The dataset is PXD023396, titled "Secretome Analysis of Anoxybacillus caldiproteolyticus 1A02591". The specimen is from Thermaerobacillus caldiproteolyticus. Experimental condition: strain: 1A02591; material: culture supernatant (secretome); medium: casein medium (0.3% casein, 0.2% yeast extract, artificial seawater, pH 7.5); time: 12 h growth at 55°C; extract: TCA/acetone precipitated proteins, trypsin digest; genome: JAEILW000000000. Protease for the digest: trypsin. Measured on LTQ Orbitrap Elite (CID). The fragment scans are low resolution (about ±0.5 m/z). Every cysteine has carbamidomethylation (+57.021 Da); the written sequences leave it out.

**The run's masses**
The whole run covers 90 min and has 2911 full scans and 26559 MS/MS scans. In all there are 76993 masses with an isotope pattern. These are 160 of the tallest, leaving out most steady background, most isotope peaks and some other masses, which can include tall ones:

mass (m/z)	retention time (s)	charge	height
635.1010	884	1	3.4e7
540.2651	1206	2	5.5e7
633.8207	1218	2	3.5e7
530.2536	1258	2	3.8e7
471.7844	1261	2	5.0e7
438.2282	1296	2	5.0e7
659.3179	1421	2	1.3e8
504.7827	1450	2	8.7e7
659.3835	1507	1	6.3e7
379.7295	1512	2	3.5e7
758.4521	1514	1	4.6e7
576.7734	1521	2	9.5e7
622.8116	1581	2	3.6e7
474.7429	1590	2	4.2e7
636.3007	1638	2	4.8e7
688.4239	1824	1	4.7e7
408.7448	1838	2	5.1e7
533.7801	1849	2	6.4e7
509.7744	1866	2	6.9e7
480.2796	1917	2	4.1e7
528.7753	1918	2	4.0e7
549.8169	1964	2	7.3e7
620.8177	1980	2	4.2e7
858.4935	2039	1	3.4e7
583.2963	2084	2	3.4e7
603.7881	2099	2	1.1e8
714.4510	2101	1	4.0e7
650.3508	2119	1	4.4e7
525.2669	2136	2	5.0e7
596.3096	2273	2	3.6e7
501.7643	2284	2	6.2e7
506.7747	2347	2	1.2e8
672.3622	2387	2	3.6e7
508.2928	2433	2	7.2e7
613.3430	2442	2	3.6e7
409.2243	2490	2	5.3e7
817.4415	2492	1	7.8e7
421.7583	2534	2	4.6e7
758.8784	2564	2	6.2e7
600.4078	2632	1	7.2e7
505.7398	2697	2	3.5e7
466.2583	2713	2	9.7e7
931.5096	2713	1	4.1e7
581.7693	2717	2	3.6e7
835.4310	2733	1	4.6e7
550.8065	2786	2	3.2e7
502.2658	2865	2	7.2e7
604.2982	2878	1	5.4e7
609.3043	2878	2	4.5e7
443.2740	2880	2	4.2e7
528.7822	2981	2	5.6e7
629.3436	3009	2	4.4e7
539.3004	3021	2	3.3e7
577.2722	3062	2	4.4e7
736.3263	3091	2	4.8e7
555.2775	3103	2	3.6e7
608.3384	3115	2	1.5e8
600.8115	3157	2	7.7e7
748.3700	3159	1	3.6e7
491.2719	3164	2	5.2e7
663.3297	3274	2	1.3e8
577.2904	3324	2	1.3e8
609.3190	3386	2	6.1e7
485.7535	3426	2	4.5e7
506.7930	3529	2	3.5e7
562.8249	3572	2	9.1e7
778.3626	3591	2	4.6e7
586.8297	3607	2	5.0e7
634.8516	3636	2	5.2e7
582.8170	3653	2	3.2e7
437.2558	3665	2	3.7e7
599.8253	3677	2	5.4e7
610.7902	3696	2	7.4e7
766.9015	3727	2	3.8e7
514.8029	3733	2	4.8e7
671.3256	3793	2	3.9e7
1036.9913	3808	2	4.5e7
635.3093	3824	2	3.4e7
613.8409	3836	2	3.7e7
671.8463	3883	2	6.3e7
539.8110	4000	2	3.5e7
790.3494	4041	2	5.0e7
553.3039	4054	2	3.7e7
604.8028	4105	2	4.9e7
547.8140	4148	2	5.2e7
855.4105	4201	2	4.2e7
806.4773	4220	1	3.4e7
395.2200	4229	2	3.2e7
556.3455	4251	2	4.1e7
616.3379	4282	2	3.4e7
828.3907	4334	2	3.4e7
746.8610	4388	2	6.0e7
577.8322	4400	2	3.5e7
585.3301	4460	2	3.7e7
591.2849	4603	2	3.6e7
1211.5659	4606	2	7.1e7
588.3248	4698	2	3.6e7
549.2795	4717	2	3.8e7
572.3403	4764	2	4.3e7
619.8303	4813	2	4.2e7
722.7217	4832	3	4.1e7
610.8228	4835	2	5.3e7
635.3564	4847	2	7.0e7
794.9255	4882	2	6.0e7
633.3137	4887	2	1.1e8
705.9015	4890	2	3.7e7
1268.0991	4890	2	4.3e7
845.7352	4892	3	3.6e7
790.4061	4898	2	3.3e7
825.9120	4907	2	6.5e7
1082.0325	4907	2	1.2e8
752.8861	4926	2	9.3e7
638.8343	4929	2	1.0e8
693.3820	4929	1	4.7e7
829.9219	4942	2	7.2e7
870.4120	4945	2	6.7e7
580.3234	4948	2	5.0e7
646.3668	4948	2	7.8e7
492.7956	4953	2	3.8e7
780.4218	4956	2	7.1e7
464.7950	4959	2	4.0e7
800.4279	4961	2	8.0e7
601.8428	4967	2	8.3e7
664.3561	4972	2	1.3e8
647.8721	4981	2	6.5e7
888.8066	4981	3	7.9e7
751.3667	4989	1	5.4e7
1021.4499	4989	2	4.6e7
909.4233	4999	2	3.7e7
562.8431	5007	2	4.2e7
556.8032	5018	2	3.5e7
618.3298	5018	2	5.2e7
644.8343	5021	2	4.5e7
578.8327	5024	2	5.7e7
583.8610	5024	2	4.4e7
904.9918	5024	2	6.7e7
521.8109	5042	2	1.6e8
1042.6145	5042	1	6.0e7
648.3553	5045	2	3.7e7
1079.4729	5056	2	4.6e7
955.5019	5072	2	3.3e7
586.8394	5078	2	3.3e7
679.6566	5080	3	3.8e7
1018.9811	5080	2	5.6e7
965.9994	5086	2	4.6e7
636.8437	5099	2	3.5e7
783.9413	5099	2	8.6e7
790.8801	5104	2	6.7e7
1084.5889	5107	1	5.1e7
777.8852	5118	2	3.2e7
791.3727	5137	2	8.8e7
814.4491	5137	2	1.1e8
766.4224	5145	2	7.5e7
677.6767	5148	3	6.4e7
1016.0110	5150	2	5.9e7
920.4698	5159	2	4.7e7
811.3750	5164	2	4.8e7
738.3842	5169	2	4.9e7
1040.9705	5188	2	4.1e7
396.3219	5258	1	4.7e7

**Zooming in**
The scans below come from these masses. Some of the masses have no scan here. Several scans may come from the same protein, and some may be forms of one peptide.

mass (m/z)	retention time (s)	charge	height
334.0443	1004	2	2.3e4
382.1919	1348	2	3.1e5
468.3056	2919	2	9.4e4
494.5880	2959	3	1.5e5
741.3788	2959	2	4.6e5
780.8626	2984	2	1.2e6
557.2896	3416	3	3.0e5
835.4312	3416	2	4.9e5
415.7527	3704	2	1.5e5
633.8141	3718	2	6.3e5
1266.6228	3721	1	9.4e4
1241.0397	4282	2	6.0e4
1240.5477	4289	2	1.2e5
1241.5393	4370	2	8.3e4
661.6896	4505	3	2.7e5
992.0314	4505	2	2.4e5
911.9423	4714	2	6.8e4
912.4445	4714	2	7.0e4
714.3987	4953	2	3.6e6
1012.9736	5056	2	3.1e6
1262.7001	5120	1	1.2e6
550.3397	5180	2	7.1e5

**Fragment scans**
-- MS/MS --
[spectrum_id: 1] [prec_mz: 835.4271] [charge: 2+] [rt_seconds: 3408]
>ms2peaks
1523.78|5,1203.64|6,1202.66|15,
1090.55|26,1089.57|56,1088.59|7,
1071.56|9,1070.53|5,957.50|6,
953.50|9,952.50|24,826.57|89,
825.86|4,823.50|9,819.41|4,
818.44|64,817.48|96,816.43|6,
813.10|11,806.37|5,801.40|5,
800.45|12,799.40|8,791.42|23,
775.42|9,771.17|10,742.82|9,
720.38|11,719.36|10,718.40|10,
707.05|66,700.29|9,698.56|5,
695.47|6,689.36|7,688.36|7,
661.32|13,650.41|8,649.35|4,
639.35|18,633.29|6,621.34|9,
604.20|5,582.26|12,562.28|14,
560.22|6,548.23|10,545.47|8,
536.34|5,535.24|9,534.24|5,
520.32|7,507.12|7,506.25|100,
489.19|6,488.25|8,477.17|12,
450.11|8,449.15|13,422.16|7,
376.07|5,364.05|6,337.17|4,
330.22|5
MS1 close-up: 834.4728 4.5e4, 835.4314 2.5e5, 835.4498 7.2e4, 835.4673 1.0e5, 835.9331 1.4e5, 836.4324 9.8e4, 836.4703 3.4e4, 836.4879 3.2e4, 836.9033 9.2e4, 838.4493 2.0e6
Proposed sequence: EGAPLIHEQLGSYQK, almost certain
Fragment matches: b4-H2O = 337.17 | b9²⁺ = 488.25 | y9²⁺ = 545.47 | y5 = 582.26 | y11-H2O²⁺ = 649.35 | y6 = 695.47 | y12²⁺ = 707.05 | b7 = 718.40 | y14²⁺ = 771.17 | y7-NH3 = 806.37 | y7 = 823.50 | p-H2O²⁺ = 826.57 | y8 = 952.50 | y8 M+1 = 953.50 | b9-H2O = 957.50 | b10-H2O = 1070.53 | b10-NH3 or y9-H2O = 1071.56 | b10 = 1088.59 | y9 = 1089.57 | y9 M+1 = 1090.55 | y10 = 1202.66 | y10 M+1 = 1203.64

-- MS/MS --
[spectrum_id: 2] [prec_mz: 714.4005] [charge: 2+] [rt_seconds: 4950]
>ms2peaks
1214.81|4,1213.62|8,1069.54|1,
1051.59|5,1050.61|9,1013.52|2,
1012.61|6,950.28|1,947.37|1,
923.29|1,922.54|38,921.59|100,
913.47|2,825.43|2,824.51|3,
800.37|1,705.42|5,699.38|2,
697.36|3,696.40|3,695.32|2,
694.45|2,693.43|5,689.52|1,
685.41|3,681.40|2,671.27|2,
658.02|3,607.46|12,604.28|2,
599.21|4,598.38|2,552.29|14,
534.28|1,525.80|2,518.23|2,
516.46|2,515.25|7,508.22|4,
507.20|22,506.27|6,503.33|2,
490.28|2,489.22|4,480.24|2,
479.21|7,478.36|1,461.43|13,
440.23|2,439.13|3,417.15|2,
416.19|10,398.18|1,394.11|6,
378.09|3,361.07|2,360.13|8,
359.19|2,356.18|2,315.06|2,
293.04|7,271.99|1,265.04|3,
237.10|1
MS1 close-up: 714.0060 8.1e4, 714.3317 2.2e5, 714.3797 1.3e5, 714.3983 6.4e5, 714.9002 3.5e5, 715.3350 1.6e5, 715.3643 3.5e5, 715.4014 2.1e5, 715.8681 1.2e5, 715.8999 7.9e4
Proposed sequence: ITYEPLPVVGSPR, almost certain
Fragment matches: y3 = 359.19 | b3-H2O = 360.13 | b3-H2O M+1 = 361.07 | b3 = 378.09 | y4 = 416.19 | y4 M+1 = 417.15 | y9²⁺ = 461.43 | a4 = 479.21 | b4-H2O = 489.22 | b4-H2O M+1 = 490.28 | b4 = 507.20 | b4 M+1 = 508.22 | y5 = 515.25 | y11²⁺ = 607.46 | y12²⁺ = 658.02 | y7-H2O = 693.43 | b6-H2O = 699.38 | p-H2O²⁺ = 705.42 | y8 = 824.51 | y8 M+1 = 825.43 | b8 = 913.47 | y9 = 921.59 | y9 M+1 = 922.54 | b9 = 1012.61 | b9 M+1 = 1013.52 | y10 = 1050.61 | b10 = 1069.54 | y11 = 1213.62 | y11 M+1 = 1214.81

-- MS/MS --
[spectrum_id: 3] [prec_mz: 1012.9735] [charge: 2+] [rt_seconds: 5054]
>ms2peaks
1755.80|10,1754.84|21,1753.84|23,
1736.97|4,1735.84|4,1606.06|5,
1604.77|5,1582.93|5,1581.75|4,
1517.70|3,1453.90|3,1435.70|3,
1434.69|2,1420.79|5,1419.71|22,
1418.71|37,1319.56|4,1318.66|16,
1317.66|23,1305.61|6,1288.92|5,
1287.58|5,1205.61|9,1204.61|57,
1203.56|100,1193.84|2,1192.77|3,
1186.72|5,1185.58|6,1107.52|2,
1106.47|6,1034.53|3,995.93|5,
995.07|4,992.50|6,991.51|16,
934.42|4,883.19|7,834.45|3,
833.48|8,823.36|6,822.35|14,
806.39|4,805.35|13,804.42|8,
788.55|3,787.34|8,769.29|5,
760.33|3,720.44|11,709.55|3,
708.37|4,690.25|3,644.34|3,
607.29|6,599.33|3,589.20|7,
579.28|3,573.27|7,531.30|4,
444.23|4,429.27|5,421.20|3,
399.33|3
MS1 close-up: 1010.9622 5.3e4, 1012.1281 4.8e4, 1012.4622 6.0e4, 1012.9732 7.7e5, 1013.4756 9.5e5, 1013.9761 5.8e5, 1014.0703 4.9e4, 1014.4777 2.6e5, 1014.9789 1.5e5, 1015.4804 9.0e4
Proposed sequence: FLCSVTNPDGTLFEGDPR, almost certain
Fragment matches: b3 = 421.20 | y4 = 444.23 | y5 = 573.27 | a5 = 579.28 | b5-H2O = 589.20 | b5 = 607.29 | b6 = 708.37 | y6 = 720.44 | b7-H2O = 804.42 | b7-NH3 = 805.35 | b7-NH3 M+1 = 806.39 | b7 = 822.35 | b7 M+1 = 823.36 | y7 = 833.48 | y7 M+1 = 834.45 | y8 = 934.42 | y9 = 991.51 | y9 M+1 = 992.50 | b9 = 1034.53 | y10 = 1106.47 | y10 M+1 = 1107.52 | y11-H2O = 1185.58 | y11-H2O M+1 = 1186.72 | y11 = 1203.56 | y11 M+1 = 1204.61 | b12-H2O = 1287.58 | b12 = 1305.61 | y12 = 1317.66 | y12 M+1 = 1318.66 | y13 = 1418.71 | y13 M+1 = 1419.71 | b13-H2O = 1434.69 | b13-NH3 = 1435.70 | y14 = 1517.70 | b14 = 1581.75 | b14 M+1 = 1582.93 | y15 = 1604.77 | b16-H2O = 1735.84 | b16-H2O M+1 = 1736.97 | b16 = 1753.84 | b16 M+1 = 1754.84

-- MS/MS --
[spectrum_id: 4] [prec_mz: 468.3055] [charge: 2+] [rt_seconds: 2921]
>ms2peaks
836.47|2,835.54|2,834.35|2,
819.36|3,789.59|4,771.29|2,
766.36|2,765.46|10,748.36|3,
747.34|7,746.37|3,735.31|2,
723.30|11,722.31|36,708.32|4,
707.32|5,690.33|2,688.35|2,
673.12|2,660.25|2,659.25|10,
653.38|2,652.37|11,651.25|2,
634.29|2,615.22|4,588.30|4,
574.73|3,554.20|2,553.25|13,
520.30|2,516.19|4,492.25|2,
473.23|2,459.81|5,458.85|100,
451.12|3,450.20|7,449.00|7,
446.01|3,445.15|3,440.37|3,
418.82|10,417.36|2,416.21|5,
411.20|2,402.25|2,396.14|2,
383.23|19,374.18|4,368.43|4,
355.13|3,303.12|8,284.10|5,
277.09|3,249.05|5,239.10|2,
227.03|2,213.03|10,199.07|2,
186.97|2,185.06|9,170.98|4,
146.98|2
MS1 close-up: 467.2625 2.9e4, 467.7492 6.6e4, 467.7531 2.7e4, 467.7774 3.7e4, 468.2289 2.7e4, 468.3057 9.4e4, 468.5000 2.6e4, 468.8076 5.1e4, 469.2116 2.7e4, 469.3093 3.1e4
Proposed sequence: VALVHGIVK, almost certain
Fragment matches: b2 = 170.98 | y5²⁺ = 277.09 | b3 = 284.10 | b4 = 383.23 | y4 = 416.21 | y4 M+1 = 417.36 | y8²⁺ = 418.82 | p-H2O²⁺ = 458.85 | b5 = 520.30 | y5 = 553.25 | y5 M+1 = 554.20 | y6-H2O = 634.29 | y6 = 652.37 | y6 M+1 = 653.38 | b7 = 690.33 | y7 = 765.46 | y7 M+1 = 766.36

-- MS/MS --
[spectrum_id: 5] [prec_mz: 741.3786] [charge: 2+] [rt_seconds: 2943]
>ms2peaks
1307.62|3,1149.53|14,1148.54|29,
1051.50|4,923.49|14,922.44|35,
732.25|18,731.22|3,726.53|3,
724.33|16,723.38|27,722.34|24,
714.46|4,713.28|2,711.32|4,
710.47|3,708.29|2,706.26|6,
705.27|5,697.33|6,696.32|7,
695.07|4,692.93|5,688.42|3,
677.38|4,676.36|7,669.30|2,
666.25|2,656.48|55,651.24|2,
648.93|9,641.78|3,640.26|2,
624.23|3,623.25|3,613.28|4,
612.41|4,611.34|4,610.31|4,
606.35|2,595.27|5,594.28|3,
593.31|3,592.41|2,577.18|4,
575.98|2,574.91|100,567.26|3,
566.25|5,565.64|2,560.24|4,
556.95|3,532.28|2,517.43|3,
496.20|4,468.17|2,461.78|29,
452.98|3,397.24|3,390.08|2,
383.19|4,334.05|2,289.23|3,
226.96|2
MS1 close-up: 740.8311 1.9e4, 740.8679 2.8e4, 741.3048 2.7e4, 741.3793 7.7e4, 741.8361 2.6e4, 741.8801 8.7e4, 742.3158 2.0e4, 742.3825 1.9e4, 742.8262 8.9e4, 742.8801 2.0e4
Proposed sequence: GIYPEPNTNIAHR, almost certain
Fragment matches: b3 = 334.05 | y3 = 383.19 | y8²⁺ = 461.78 | y4 = 496.20 | a5 = 532.28 | b5 = 560.24 | y10²⁺ = 574.91 | y5-NH3 = 593.31 | y5 = 610.31 | y11²⁺ = 656.48 | y6 = 711.32 | p-H2O²⁺ = 732.25 | y8 = 922.44 | y8 M+1 = 923.49 | y9 = 1051.50 | y10 = 1148.54 | y10 M+1 = 1149.53 | b12 = 1307.62

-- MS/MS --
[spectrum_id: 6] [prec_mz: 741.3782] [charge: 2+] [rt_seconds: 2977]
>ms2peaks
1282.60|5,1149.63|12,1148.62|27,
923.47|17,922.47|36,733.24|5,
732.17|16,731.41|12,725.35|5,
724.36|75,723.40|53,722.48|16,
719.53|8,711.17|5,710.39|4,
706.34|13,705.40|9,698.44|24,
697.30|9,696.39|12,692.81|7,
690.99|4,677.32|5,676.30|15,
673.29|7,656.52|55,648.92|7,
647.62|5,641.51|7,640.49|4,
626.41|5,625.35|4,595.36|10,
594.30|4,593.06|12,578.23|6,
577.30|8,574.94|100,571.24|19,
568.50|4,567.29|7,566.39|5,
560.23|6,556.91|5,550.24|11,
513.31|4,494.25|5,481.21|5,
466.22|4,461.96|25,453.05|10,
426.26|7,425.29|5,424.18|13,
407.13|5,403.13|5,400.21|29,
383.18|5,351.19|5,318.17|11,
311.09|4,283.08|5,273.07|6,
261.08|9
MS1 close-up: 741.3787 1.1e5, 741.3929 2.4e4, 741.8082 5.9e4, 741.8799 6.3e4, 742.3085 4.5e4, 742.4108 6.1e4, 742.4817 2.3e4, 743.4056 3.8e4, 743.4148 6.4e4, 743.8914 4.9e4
The same precursor as scan 5. Recurring here: that scan's b5, y3, y8, y8²⁺, y10, y10²⁺ and y11²⁺.
Proposed sequence: GIYPEPNTNIAHR, highly likely
Fragment matches: y3 = 383.18 | a4 = 403.13 | y8²⁺ = 461.96 | b5 = 560.23 | y10²⁺ = 574.94 | y11²⁺ = 656.52 | p-H2O²⁺ = 732.17 | y8 = 922.47 | y8 M+1 = 923.47 | y10 = 1148.62 | y10 M+1 = 1149.63

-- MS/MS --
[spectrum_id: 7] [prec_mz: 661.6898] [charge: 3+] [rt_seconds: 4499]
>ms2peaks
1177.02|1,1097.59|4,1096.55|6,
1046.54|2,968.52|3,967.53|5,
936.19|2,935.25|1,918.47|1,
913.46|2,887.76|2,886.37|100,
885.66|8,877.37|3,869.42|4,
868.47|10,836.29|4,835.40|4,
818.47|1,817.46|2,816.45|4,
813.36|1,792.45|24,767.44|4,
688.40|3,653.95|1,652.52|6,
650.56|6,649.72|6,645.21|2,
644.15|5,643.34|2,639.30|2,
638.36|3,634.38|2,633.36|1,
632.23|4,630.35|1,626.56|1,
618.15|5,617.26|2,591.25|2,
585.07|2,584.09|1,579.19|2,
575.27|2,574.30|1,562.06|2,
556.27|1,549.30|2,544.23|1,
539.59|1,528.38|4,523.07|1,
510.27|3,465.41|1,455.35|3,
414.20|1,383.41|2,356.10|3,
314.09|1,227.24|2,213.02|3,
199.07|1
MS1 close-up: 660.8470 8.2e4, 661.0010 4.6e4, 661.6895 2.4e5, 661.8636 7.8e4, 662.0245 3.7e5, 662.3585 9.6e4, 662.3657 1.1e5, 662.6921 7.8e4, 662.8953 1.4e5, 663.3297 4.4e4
Proposed sequence: LVTSPYAHANIQAIDIEK, almost certain
Fragment matches: b2 = 213.02 | b6-H2O = 643.34 | y6 = 688.40 | y7 = 816.45 | y7 M+1 = 817.46 | y15²⁺ = 835.40 | y16²⁺ = 886.37 | y10-H2O = 1096.55

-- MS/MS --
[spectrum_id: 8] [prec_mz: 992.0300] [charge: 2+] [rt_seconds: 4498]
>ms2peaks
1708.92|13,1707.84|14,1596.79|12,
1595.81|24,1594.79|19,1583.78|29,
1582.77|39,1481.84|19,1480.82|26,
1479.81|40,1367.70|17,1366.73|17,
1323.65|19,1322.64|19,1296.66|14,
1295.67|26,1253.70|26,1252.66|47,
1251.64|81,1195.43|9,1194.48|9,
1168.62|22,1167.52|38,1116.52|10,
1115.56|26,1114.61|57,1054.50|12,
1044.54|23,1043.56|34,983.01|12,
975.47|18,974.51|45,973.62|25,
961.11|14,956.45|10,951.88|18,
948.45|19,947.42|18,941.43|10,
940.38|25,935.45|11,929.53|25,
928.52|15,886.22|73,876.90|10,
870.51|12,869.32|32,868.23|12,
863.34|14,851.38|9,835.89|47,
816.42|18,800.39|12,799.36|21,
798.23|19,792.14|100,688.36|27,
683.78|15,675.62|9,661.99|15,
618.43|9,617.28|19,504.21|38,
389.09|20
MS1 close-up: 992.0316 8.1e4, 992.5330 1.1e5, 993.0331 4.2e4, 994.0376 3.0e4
Same neutral mass as scan 7, at another charge and at about the same time. The peaks in common include that scan's y6, y7, y15²⁺ and y16²⁺.
Proposed sequence: LVTSPYAHANIQAIDIEK, almost certain
Fragment matches: y3 = 389.09 | y4 = 504.21 | y5 = 617.28 | y5 M+1 = 618.43 | y12²⁺ = 661.99 | b13²⁺ = 683.78 | y6 = 688.36 | y14²⁺ = 792.14 | y7-NH3 = 799.36 | y7-NH3 M+1 = 800.39 | y7 = 816.42 | y15²⁺ = 835.89 | b8-H2O = 851.38 | b8 = 869.32 | b8 M+1 = 870.51 | y16²⁺ = 886.22 | y8 = 929.53 | y17²⁺ = 935.45 | b9 = 940.38 | b9 M+1 = 941.43 | p-H2O²⁺ = 983.01 | y9 = 1043.56 | y9 M+1 = 1044.54 | b10 = 1054.50 | y10 = 1114.61 | y10 M+1 = 1115.56 | b11 = 1167.52 | b11 M+1 = 1168.62 | y11 = 1251.64 | y11 M+1 = 1252.66 | b12 = 1295.67 | b12 M+1 = 1296.66 | y12 = 1322.64 | y12 M+1 = 1323.65 | b13 = 1366.73 | b13 M+1 = 1367.70 | b14 = 1479.81 | b14 M+1 = 1480.82 | y14 = 1582.77 | y14 M+1 = 1583.78 | b15 = 1594.79 | b15 M+1 = 1595.81 | b16 = 1707.84 | b16 M+1 = 1708.92

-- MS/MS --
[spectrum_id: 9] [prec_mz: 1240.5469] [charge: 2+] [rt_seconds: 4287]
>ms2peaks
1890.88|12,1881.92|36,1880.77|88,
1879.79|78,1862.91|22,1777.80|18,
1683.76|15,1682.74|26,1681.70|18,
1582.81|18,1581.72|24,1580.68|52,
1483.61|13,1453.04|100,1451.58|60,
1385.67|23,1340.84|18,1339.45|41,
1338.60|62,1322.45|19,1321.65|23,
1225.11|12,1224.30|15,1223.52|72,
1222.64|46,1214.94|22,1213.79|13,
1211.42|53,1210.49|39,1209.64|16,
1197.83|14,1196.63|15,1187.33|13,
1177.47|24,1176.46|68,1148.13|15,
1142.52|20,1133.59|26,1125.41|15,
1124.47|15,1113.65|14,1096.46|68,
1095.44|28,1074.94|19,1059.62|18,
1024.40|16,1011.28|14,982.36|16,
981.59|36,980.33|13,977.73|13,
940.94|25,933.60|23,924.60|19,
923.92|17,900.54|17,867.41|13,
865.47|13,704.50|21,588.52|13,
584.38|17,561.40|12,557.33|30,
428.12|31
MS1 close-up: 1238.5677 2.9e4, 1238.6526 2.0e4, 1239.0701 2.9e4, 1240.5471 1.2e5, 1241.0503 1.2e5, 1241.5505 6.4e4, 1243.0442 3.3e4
Proposed sequence: ADENGNPTTELQDNGGYFEPSPK, almost certain
Fragment matches: y4 = 428.12 | y5 = 557.33 | y6 = 704.50 | y7 = 867.41 | b9 = 900.54 | y8 = 924.60 | y9 = 981.59 | b10-H2O = 1011.28 | y10 = 1095.44 | b11-H2O = 1124.47 | b11-NH3 = 1125.41 | b11 = 1142.52 | y11 = 1210.49 | y12 = 1338.60 | y12 M+1 = 1339.45 | b13 = 1385.67 | y13 = 1451.58 | y14 = 1580.68 | y14 M+1 = 1581.72 | y15 = 1681.70 | y17 = 1879.79 | y17 M+1 = 1880.77

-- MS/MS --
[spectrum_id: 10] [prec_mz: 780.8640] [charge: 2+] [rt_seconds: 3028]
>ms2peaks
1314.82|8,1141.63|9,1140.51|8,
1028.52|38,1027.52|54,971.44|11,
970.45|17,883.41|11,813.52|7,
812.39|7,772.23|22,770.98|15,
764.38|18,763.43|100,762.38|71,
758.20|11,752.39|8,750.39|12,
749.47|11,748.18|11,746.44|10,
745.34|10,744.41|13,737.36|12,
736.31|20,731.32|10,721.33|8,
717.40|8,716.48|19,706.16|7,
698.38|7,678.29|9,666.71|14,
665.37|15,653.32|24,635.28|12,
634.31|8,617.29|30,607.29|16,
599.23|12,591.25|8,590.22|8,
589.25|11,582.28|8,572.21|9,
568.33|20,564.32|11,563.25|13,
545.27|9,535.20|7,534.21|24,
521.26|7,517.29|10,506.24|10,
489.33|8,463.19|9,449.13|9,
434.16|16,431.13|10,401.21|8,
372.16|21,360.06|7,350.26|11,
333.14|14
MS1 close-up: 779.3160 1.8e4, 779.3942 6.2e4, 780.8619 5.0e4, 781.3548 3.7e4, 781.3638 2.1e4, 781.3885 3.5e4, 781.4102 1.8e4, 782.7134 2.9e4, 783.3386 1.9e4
Proposed sequence: YADALGSADNATTYK, highly likely
Fragment matches: b3 = 350.26 | a5 = 506.24 | b5 = 534.21 | b5 M+1 = 535.20 | a6 = 563.25 | b6 = 591.25 | b7 = 678.29 | b8-H2O = 731.32 | b8 = 749.47 | y7 = 812.39 | y8 = 883.41 | y9 = 970.45 | y9 M+1 = 971.44 | y10 = 1027.52 | y10 M+1 = 1028.52 | y11 = 1140.51

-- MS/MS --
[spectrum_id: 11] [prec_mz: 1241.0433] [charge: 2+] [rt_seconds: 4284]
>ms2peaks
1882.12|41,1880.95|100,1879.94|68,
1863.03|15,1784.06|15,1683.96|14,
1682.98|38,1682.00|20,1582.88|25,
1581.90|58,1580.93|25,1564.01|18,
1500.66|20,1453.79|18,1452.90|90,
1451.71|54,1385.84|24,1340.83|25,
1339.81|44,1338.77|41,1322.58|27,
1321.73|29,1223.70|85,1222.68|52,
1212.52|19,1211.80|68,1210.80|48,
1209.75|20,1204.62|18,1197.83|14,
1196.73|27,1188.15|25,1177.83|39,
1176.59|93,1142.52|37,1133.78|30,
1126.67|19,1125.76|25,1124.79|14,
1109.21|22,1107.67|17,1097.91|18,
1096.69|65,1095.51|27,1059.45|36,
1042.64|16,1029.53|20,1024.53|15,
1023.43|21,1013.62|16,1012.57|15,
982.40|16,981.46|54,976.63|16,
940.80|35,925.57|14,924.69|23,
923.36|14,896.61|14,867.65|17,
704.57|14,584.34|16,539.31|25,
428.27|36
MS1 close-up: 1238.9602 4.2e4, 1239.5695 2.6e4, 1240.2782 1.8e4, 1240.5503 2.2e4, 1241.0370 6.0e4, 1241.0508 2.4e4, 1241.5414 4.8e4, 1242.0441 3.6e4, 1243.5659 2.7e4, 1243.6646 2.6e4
Relative to scan 9, this peptide measures about 0.99 Da heavier. The peaks in common include scan 9's b11, b13, y4, y6, y7, y8 and y9.
Proposed sequence: ADENGNPTTELQDN(deam)GGYFEPSPK, highly likely
Fragment matches: y4 = 428.27 | b6-NH3 = 584.34 | y6 = 704.57 | y7 = 867.65 | y8 = 924.69 | y8 M+1 = 925.57 | y9 = 981.46 | y9 M+1 = 982.40 | b10-NH3 = 1012.57 | b10 = 1029.53 | y10 = 1096.69 | b11-H2O = 1124.79 | b11-NH3 = 1125.76 | b11-NH3 M+1 = 1126.67 | b11 = 1142.52 | y11 = 1211.80 | y12-H2O = 1321.73 | y12-H2O M+1 = 1322.58 | y12 = 1339.81 | y12 M+1 = 1340.83 | b13 = 1385.84 | y13 = 1452.90 | y13 M+1 = 1453.79 | b14 = 1500.66 | y14 = 1581.90 | y14 M+1 = 1582.88 | y15 = 1682.98 | y15 M+1 = 1683.96 | y16 = 1784.06 | y17-H2O = 1863.03 | y17 = 1880.95 | y17 M+1 = 1882.12

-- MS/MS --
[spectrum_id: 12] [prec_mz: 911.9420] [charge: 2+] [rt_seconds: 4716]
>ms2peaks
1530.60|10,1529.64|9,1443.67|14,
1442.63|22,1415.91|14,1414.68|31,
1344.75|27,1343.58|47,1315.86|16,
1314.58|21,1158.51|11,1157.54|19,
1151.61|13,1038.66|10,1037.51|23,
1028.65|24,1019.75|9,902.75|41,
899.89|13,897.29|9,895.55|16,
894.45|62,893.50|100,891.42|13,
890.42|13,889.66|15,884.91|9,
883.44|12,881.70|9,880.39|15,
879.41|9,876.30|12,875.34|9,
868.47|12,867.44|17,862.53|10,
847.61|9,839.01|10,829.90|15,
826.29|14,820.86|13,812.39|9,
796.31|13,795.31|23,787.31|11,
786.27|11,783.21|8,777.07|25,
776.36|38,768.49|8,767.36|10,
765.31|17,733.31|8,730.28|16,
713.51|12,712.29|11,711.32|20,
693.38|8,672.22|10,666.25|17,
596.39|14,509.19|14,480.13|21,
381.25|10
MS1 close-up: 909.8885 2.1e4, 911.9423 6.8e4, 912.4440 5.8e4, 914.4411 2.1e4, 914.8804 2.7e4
Proposed sequence: TAVHAWEIENYQSKF, almost certain
Fragment matches: y3 = 381.25 | b5 = 480.13 | y4 = 509.19 | b6 = 666.25 | y5 = 672.22 | a7 or y12-H2O²⁺ = 767.36 | y12²⁺ = 776.36 | y6 = 786.27 | b7 = 795.31 | b7 M+1 = 796.31 | a8 = 880.39 | p-H2O²⁺ = 902.75 | b9 = 1037.51 | b9 M+1 = 1038.66 | b10 = 1151.61 | y9 = 1157.54 | y9 M+1 = 1158.51 | b11 = 1314.58 | y10 = 1343.58 | y10 M+1 = 1344.75 | y11 = 1414.68 | b12 = 1442.63 | b12 M+1 = 1443.67 | b13 = 1529.64 | b13 M+1 = 1530.60

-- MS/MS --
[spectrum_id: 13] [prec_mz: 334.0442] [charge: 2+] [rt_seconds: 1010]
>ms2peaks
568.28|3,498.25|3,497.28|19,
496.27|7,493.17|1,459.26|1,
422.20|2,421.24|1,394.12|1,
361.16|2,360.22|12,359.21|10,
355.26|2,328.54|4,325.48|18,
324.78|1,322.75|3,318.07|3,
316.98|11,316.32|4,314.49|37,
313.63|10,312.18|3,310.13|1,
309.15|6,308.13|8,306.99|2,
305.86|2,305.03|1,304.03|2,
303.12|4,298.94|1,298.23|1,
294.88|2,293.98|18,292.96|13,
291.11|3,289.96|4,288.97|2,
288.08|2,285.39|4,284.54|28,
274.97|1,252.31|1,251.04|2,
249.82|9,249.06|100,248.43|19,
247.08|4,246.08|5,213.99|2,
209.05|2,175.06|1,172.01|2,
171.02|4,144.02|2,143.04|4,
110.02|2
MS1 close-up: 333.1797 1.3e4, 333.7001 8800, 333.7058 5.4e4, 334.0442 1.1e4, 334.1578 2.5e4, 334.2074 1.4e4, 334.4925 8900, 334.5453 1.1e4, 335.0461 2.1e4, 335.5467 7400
Proposed sequence: not identified

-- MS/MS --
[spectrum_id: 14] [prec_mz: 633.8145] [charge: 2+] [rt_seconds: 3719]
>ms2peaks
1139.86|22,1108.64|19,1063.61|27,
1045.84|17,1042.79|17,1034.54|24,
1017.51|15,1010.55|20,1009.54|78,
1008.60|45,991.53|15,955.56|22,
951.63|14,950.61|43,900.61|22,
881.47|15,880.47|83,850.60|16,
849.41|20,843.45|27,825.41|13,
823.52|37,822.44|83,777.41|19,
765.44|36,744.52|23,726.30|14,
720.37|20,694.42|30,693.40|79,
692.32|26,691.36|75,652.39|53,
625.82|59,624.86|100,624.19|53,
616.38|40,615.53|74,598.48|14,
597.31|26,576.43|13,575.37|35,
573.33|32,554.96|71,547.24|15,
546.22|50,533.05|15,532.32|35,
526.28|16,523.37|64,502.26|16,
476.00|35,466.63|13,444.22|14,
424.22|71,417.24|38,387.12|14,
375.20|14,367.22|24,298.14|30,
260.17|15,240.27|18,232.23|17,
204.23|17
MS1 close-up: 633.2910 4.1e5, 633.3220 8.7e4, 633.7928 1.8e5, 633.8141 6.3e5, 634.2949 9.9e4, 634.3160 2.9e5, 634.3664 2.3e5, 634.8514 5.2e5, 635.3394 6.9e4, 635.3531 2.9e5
Proposed sequence: ASVEDLEVGYGK, almost certain
Fragment matches: y2 = 204.23 | b3-H2O = 240.27 | y3 = 367.22 | b4 = 387.12 | y4 = 424.22 | b5 = 502.26 | y5 = 523.37 | y10²⁺ = 554.96 | b6-H2O = 597.31 | p-H2O²⁺ = 624.86 | y6 = 652.39 | b7-H2O = 726.30 | b7 = 744.52 | y7 = 765.44 | b8-H2O = 825.41 | b8 = 843.45 | y8 = 880.47 | y8 M+1 = 881.47 | b9 = 900.61 | y9-H2O = 991.53 | y9 = 1009.54 | y9 M+1 = 1010.55 | b10 = 1063.61 | y10 = 1108.64

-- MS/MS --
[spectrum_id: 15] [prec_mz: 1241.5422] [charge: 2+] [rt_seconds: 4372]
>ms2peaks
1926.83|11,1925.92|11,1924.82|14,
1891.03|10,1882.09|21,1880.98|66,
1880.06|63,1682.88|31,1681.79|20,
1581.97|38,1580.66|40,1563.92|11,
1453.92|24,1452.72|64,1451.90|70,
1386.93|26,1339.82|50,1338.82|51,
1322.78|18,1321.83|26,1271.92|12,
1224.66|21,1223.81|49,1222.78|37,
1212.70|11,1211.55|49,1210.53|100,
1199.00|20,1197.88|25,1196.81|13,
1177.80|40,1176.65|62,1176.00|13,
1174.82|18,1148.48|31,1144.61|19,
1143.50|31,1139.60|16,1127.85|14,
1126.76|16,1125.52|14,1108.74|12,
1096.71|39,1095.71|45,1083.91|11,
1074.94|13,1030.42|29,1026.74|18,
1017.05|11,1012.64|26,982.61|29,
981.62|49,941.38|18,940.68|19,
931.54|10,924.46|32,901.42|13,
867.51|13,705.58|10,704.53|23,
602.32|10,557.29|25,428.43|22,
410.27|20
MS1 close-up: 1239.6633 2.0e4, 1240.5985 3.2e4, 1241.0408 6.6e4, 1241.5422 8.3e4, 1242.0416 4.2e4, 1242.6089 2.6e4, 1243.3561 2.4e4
Proposed sequence: ADEN(deam)GNPTTELQDNGGYFEPSPK selected as M+1, more likely than not; else ADENGN(deam)PTTELQDNGGYFEPSPK selected as M+1, less likely
Fragment matches for the first candidate: y4-H2O = 410.27 | y4 = 428.43 | y5 = 557.29 | b6 = 602.32 | y6 = 704.53 | y6 M+1 = 705.58 | y7 = 867.51 | b9 = 901.42 | y8 = 924.46 | y17-H2O²⁺ = 931.54 | y17²⁺ = 940.68 | y9 = 981.62 | y9 M+1 = 982.61 | b10-H2O = 1012.64 | y19-H2O²⁺ = 1017.05 | b10 = 1030.42 | y20²⁺ = 1083.91 | y10 = 1095.71 | y10 M+1 = 1096.71 | b11-H2O = 1125.52 | b11 = 1143.50 | b11 M+1 = 1144.61 | y21²⁺ = 1148.48 | y22-H2O²⁺ = 1196.81 | y11 = 1210.53 | y11 M+1 = 1211.55 | y12 = 1338.82 | y12 M+1 = 1339.82 | y13 = 1451.90 | y13 M+1 = 1452.72 | y14 = 1580.66 | y15 = 1681.79 | y17 = 1880.06 | y17 M+1 = 1880.98 | b18 = 1924.82 | b18 M+1 = 1925.92

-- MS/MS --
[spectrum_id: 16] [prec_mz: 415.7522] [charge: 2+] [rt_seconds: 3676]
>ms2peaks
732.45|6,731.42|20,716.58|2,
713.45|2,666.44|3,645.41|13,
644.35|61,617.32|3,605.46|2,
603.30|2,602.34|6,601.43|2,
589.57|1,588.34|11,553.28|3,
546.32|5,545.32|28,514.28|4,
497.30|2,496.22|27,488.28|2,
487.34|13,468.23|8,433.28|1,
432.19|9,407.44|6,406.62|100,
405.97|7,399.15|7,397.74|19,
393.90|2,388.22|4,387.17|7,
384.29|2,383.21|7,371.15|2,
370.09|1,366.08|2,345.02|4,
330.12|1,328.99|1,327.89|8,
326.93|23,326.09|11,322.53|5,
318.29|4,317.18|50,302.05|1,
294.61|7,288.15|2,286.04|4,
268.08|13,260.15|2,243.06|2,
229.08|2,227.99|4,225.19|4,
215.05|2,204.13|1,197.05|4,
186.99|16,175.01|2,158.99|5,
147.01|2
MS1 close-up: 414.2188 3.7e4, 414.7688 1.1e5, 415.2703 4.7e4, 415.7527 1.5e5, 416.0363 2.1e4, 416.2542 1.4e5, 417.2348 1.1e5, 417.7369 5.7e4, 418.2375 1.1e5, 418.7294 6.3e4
Proposed sequence: VSVIDIGK, almost certain
Fragment matches: a2 = 158.99 | b2 = 186.99 | b3-H2O = 268.08 | b3 = 286.04 | y3 = 317.18 | b4 = 399.15 | p-H2O²⁺ = 406.62 | y4 = 432.19 | y4 M+1 = 433.28 | b5-H2O = 496.22 | b5-H2O M+1 = 497.30 | b5 = 514.28 | y5 = 545.32 | y5 M+1 = 546.32 | y6 = 644.35 | y6 M+1 = 645.41 | y7 = 731.42 | y7 M+1 = 732.45

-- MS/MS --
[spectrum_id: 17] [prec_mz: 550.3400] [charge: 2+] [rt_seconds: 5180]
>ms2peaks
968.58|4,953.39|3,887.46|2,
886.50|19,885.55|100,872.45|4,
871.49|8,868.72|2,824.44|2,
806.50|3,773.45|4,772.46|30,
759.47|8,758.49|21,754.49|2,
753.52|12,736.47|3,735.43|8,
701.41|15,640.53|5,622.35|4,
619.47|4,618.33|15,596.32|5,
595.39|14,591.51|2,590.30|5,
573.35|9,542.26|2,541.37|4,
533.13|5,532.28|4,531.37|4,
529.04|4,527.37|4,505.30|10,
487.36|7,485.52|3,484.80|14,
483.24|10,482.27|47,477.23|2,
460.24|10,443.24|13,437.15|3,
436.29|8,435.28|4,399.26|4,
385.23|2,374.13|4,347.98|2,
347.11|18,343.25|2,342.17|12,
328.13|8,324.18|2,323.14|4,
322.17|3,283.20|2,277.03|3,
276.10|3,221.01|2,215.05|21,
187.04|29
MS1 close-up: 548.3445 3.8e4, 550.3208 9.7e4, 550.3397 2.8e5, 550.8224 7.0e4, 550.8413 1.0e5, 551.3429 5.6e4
Proposed sequence: TILAQILAEK, almost certain
Fragment matches: a2 = 187.04 | b2 = 215.05 | y2 = 276.10 | b3 = 328.13 | y6-H2O²⁺ = 342.17 | y3 = 347.11 | b4 = 399.26 | y4-NH3 or y8²⁺ = 443.24 | y4 = 460.24 | b5 = 527.37 | p-H2O²⁺ = 541.37 | y5 = 573.35 | b6-H2O = 622.35 | b6 = 640.53 | y6 = 701.41 | b7-H2O = 735.43 | b7 = 753.52 | y7 = 772.46 | y7 M+1 = 773.45 | b8-H2O = 806.50 | b8 = 824.44 | y8 = 885.55 | y8 M+1 = 886.50

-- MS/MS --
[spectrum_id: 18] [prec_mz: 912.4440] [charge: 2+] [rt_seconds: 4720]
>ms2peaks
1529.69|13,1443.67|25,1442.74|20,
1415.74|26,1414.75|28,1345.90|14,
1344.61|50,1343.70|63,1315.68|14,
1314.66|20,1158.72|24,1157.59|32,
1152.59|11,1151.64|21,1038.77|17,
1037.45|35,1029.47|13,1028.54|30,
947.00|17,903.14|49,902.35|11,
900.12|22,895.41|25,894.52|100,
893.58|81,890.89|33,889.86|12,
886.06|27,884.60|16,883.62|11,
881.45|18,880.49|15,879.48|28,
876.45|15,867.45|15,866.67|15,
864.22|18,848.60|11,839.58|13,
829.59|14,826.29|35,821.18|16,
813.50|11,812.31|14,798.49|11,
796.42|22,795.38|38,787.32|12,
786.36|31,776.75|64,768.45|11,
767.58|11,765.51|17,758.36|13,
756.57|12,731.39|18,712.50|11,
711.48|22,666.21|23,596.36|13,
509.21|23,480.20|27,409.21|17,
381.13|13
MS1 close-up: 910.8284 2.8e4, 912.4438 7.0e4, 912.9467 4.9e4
Proposed sequence: TAVHAWEIENYQSKF selected as M+1, almost certain
Fragment matches: y3 = 381.13 | b4 = 409.21 | b5 = 480.20 | y4 = 509.21 | b6 = 666.21 | b13²⁺ = 765.51 | y12²⁺ = 776.75 | y6 = 786.36 | y6 M+1 = 787.32 | b7 = 795.38 | b7 M+1 = 796.42 | y13²⁺ = 826.29 | b14²⁺ = 829.59 | p-H2O²⁺ = 903.14 | y8 = 1028.54 | y8 M+1 = 1029.47 | b9 = 1037.45 | b10 = 1151.64 | b10 M+1 = 1152.59 | y9 = 1157.59 | y9 M+1 = 1158.72 | b11 = 1314.66 | b11 M+1 = 1315.68 | y10 = 1343.70 | y10 M+1 = 1344.61 | y11 = 1414.75 | y11 M+1 = 1415.74 | b12 = 1442.74 | b13 = 1529.69

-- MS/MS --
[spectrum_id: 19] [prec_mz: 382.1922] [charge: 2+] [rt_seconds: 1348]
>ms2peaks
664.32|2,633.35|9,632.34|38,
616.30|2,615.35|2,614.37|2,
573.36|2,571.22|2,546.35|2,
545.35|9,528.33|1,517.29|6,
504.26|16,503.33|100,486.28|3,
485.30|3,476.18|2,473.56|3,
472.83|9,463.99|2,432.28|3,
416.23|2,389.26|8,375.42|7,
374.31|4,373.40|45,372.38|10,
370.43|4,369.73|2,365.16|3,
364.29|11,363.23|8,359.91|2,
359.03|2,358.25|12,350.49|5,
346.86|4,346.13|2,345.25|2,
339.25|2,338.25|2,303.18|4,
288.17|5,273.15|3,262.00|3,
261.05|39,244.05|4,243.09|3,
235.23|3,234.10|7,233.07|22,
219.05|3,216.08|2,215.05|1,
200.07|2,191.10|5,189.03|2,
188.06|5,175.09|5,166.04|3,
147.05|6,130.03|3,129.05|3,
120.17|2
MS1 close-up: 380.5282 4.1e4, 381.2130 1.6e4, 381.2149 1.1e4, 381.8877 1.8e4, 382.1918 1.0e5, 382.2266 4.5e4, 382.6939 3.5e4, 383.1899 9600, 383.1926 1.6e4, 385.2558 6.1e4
Proposed sequence: unknown

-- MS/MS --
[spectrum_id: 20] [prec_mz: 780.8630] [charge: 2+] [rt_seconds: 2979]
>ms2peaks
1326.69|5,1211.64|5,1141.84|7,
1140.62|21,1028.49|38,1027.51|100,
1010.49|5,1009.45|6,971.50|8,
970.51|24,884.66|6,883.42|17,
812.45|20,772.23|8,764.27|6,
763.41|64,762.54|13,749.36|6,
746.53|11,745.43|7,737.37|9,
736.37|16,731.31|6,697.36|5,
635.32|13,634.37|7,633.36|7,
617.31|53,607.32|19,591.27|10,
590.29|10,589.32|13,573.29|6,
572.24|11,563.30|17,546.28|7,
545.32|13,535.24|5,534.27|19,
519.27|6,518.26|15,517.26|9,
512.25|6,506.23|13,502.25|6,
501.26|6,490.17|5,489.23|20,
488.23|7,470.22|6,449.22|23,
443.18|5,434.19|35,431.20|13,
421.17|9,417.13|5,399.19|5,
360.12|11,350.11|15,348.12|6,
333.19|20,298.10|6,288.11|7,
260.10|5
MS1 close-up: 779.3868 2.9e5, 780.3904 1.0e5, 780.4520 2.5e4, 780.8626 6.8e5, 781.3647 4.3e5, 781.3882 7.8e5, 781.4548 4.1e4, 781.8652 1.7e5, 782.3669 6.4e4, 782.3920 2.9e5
The same precursor as scan 10. The peaks in common include scan 10's b5, b6, b8, y7, y8, y9, y10 and y11.
Proposed sequence: YADALGSADNATTYK, almost certain
Fragment matches: b3-NH3 = 333.19 | b3 = 350.11 | b4 = 421.17 | a5 = 506.23 | y4 = 512.25 | b5-NH3 = 517.26 | b5 = 534.27 | b5 M+1 = 535.24 | a6 = 563.30 | b6 = 591.27 | y6 = 697.36 | b8-H2O = 731.31 | b8 = 749.36 | p-H2O²⁺ = 772.23 | y7 = 812.45 | y8 = 883.42 | y9 = 970.51 | y9 M+1 = 971.50 | y10-H2O = 1009.45 | y10 = 1027.51 | y10 M+1 = 1028.49 | y11 = 1140.62 | y12 = 1211.64 | y13 = 1326.69

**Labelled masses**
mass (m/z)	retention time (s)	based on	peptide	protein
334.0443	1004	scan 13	unknown	-
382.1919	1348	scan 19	unknown	-
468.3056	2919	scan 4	VALVHGIVK	Pseudouridine synthase (A0A7V9Z623)
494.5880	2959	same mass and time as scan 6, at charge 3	GIYPEPNTNIAHR	CO/xanthine dehydrogenase Mo-binding subunit (A0A7V9Z9P0)
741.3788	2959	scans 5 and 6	GIYPEPNTNIAHR	CO/xanthine dehydrogenase Mo-binding subunit (A0A7V9Z9P0)
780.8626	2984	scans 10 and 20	YADALGSADNATTYK	Glutamine synthetase (A0A7V9Z764)
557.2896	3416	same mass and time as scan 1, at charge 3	EGAPLIHEQLGSYQK	CO/xanthine dehydrogenase Mo-binding subunit (A0A7V9Z9P0)
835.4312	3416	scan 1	EGAPLIHEQLGSYQK	CO/xanthine dehydrogenase Mo-binding subunit (A0A7V9Z9P0)
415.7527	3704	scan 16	VSVIDIGK	CO/xanthine dehydrogenase Mo-binding subunit (A0A7V9Z9P0)
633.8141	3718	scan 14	ASVEDLEVGYGK	CO/xanthine dehydrogenase Mo-binding subunit (A0A7V9Z9P0)
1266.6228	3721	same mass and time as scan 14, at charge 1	ASVEDLEVGYGK	CO/xanthine dehydrogenase Mo-binding subunit (A0A7V9Z9P0)
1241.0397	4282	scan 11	ADENGNPTTELQDN(deam)GGYFEPSPK	Glutamine synthetase (A0A7V9Z764)
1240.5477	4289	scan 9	ADENGNPTTELQDNGGYFEPSPK	Glutamine synthetase (A0A7V9Z764)
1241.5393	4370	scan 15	ADEN(deam)GNPTTELQDNGGYFEPSPK selected as M+1 (uncertain)	Glutamine synthetase (A0A7V9Z764)
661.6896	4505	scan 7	LVTSPYAHANIQAIDIEK	CO/xanthine dehydrogenase Mo-binding subunit (A0A7V9Z9P0)
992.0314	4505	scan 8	LVTSPYAHANIQAIDIEK	CO/xanthine dehydrogenase Mo-binding subunit (A0A7V9Z9P0)
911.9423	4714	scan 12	TAVHAWEIENYQSKF	Glutamine synthetase (A0A7V9Z764)
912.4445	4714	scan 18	TAVHAWEIENYQSKF selected as M+1	Glutamine synthetase (A0A7V9Z764)
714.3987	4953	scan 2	ITYEPLPVVGSPR	CO/xanthine dehydrogenase Mo-binding subunit (A0A7V9Z9P0)
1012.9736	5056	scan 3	FLCSVTNPDGTLFEGDPR	Glutamine synthetase (A0A7V9Z764)
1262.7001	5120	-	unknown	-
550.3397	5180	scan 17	TILAQILAEK	CO/xanthine dehydrogenase Mo-binding subunit (A0A7V9Z9P0)

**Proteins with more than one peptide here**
- Scans 1, 2, 5, 6, 7, 8, 14, 16 and 17: 7 peptides of CO/xanthine dehydrogenase Mo-binding subunit (HNR31_003465, A0A7V9Z9P0, Thermaerobacillus caldiproteolyticus). These scans cover residues 35-52, 113-125, 130-144, 147-159, 486-495, 554-565 and 648-655 of its 774 residues.
- Scans 3, 9, 10, 11, 12, 15, 18 and 20: 4 peptides of Glutamine synthetase (HNR31_002105, A0A7V9Z764, Thermaerobacillus caldiproteolyticus). These scans cover residues 103-120, 150-172, 211-225 and 440-454 of its 454 residues.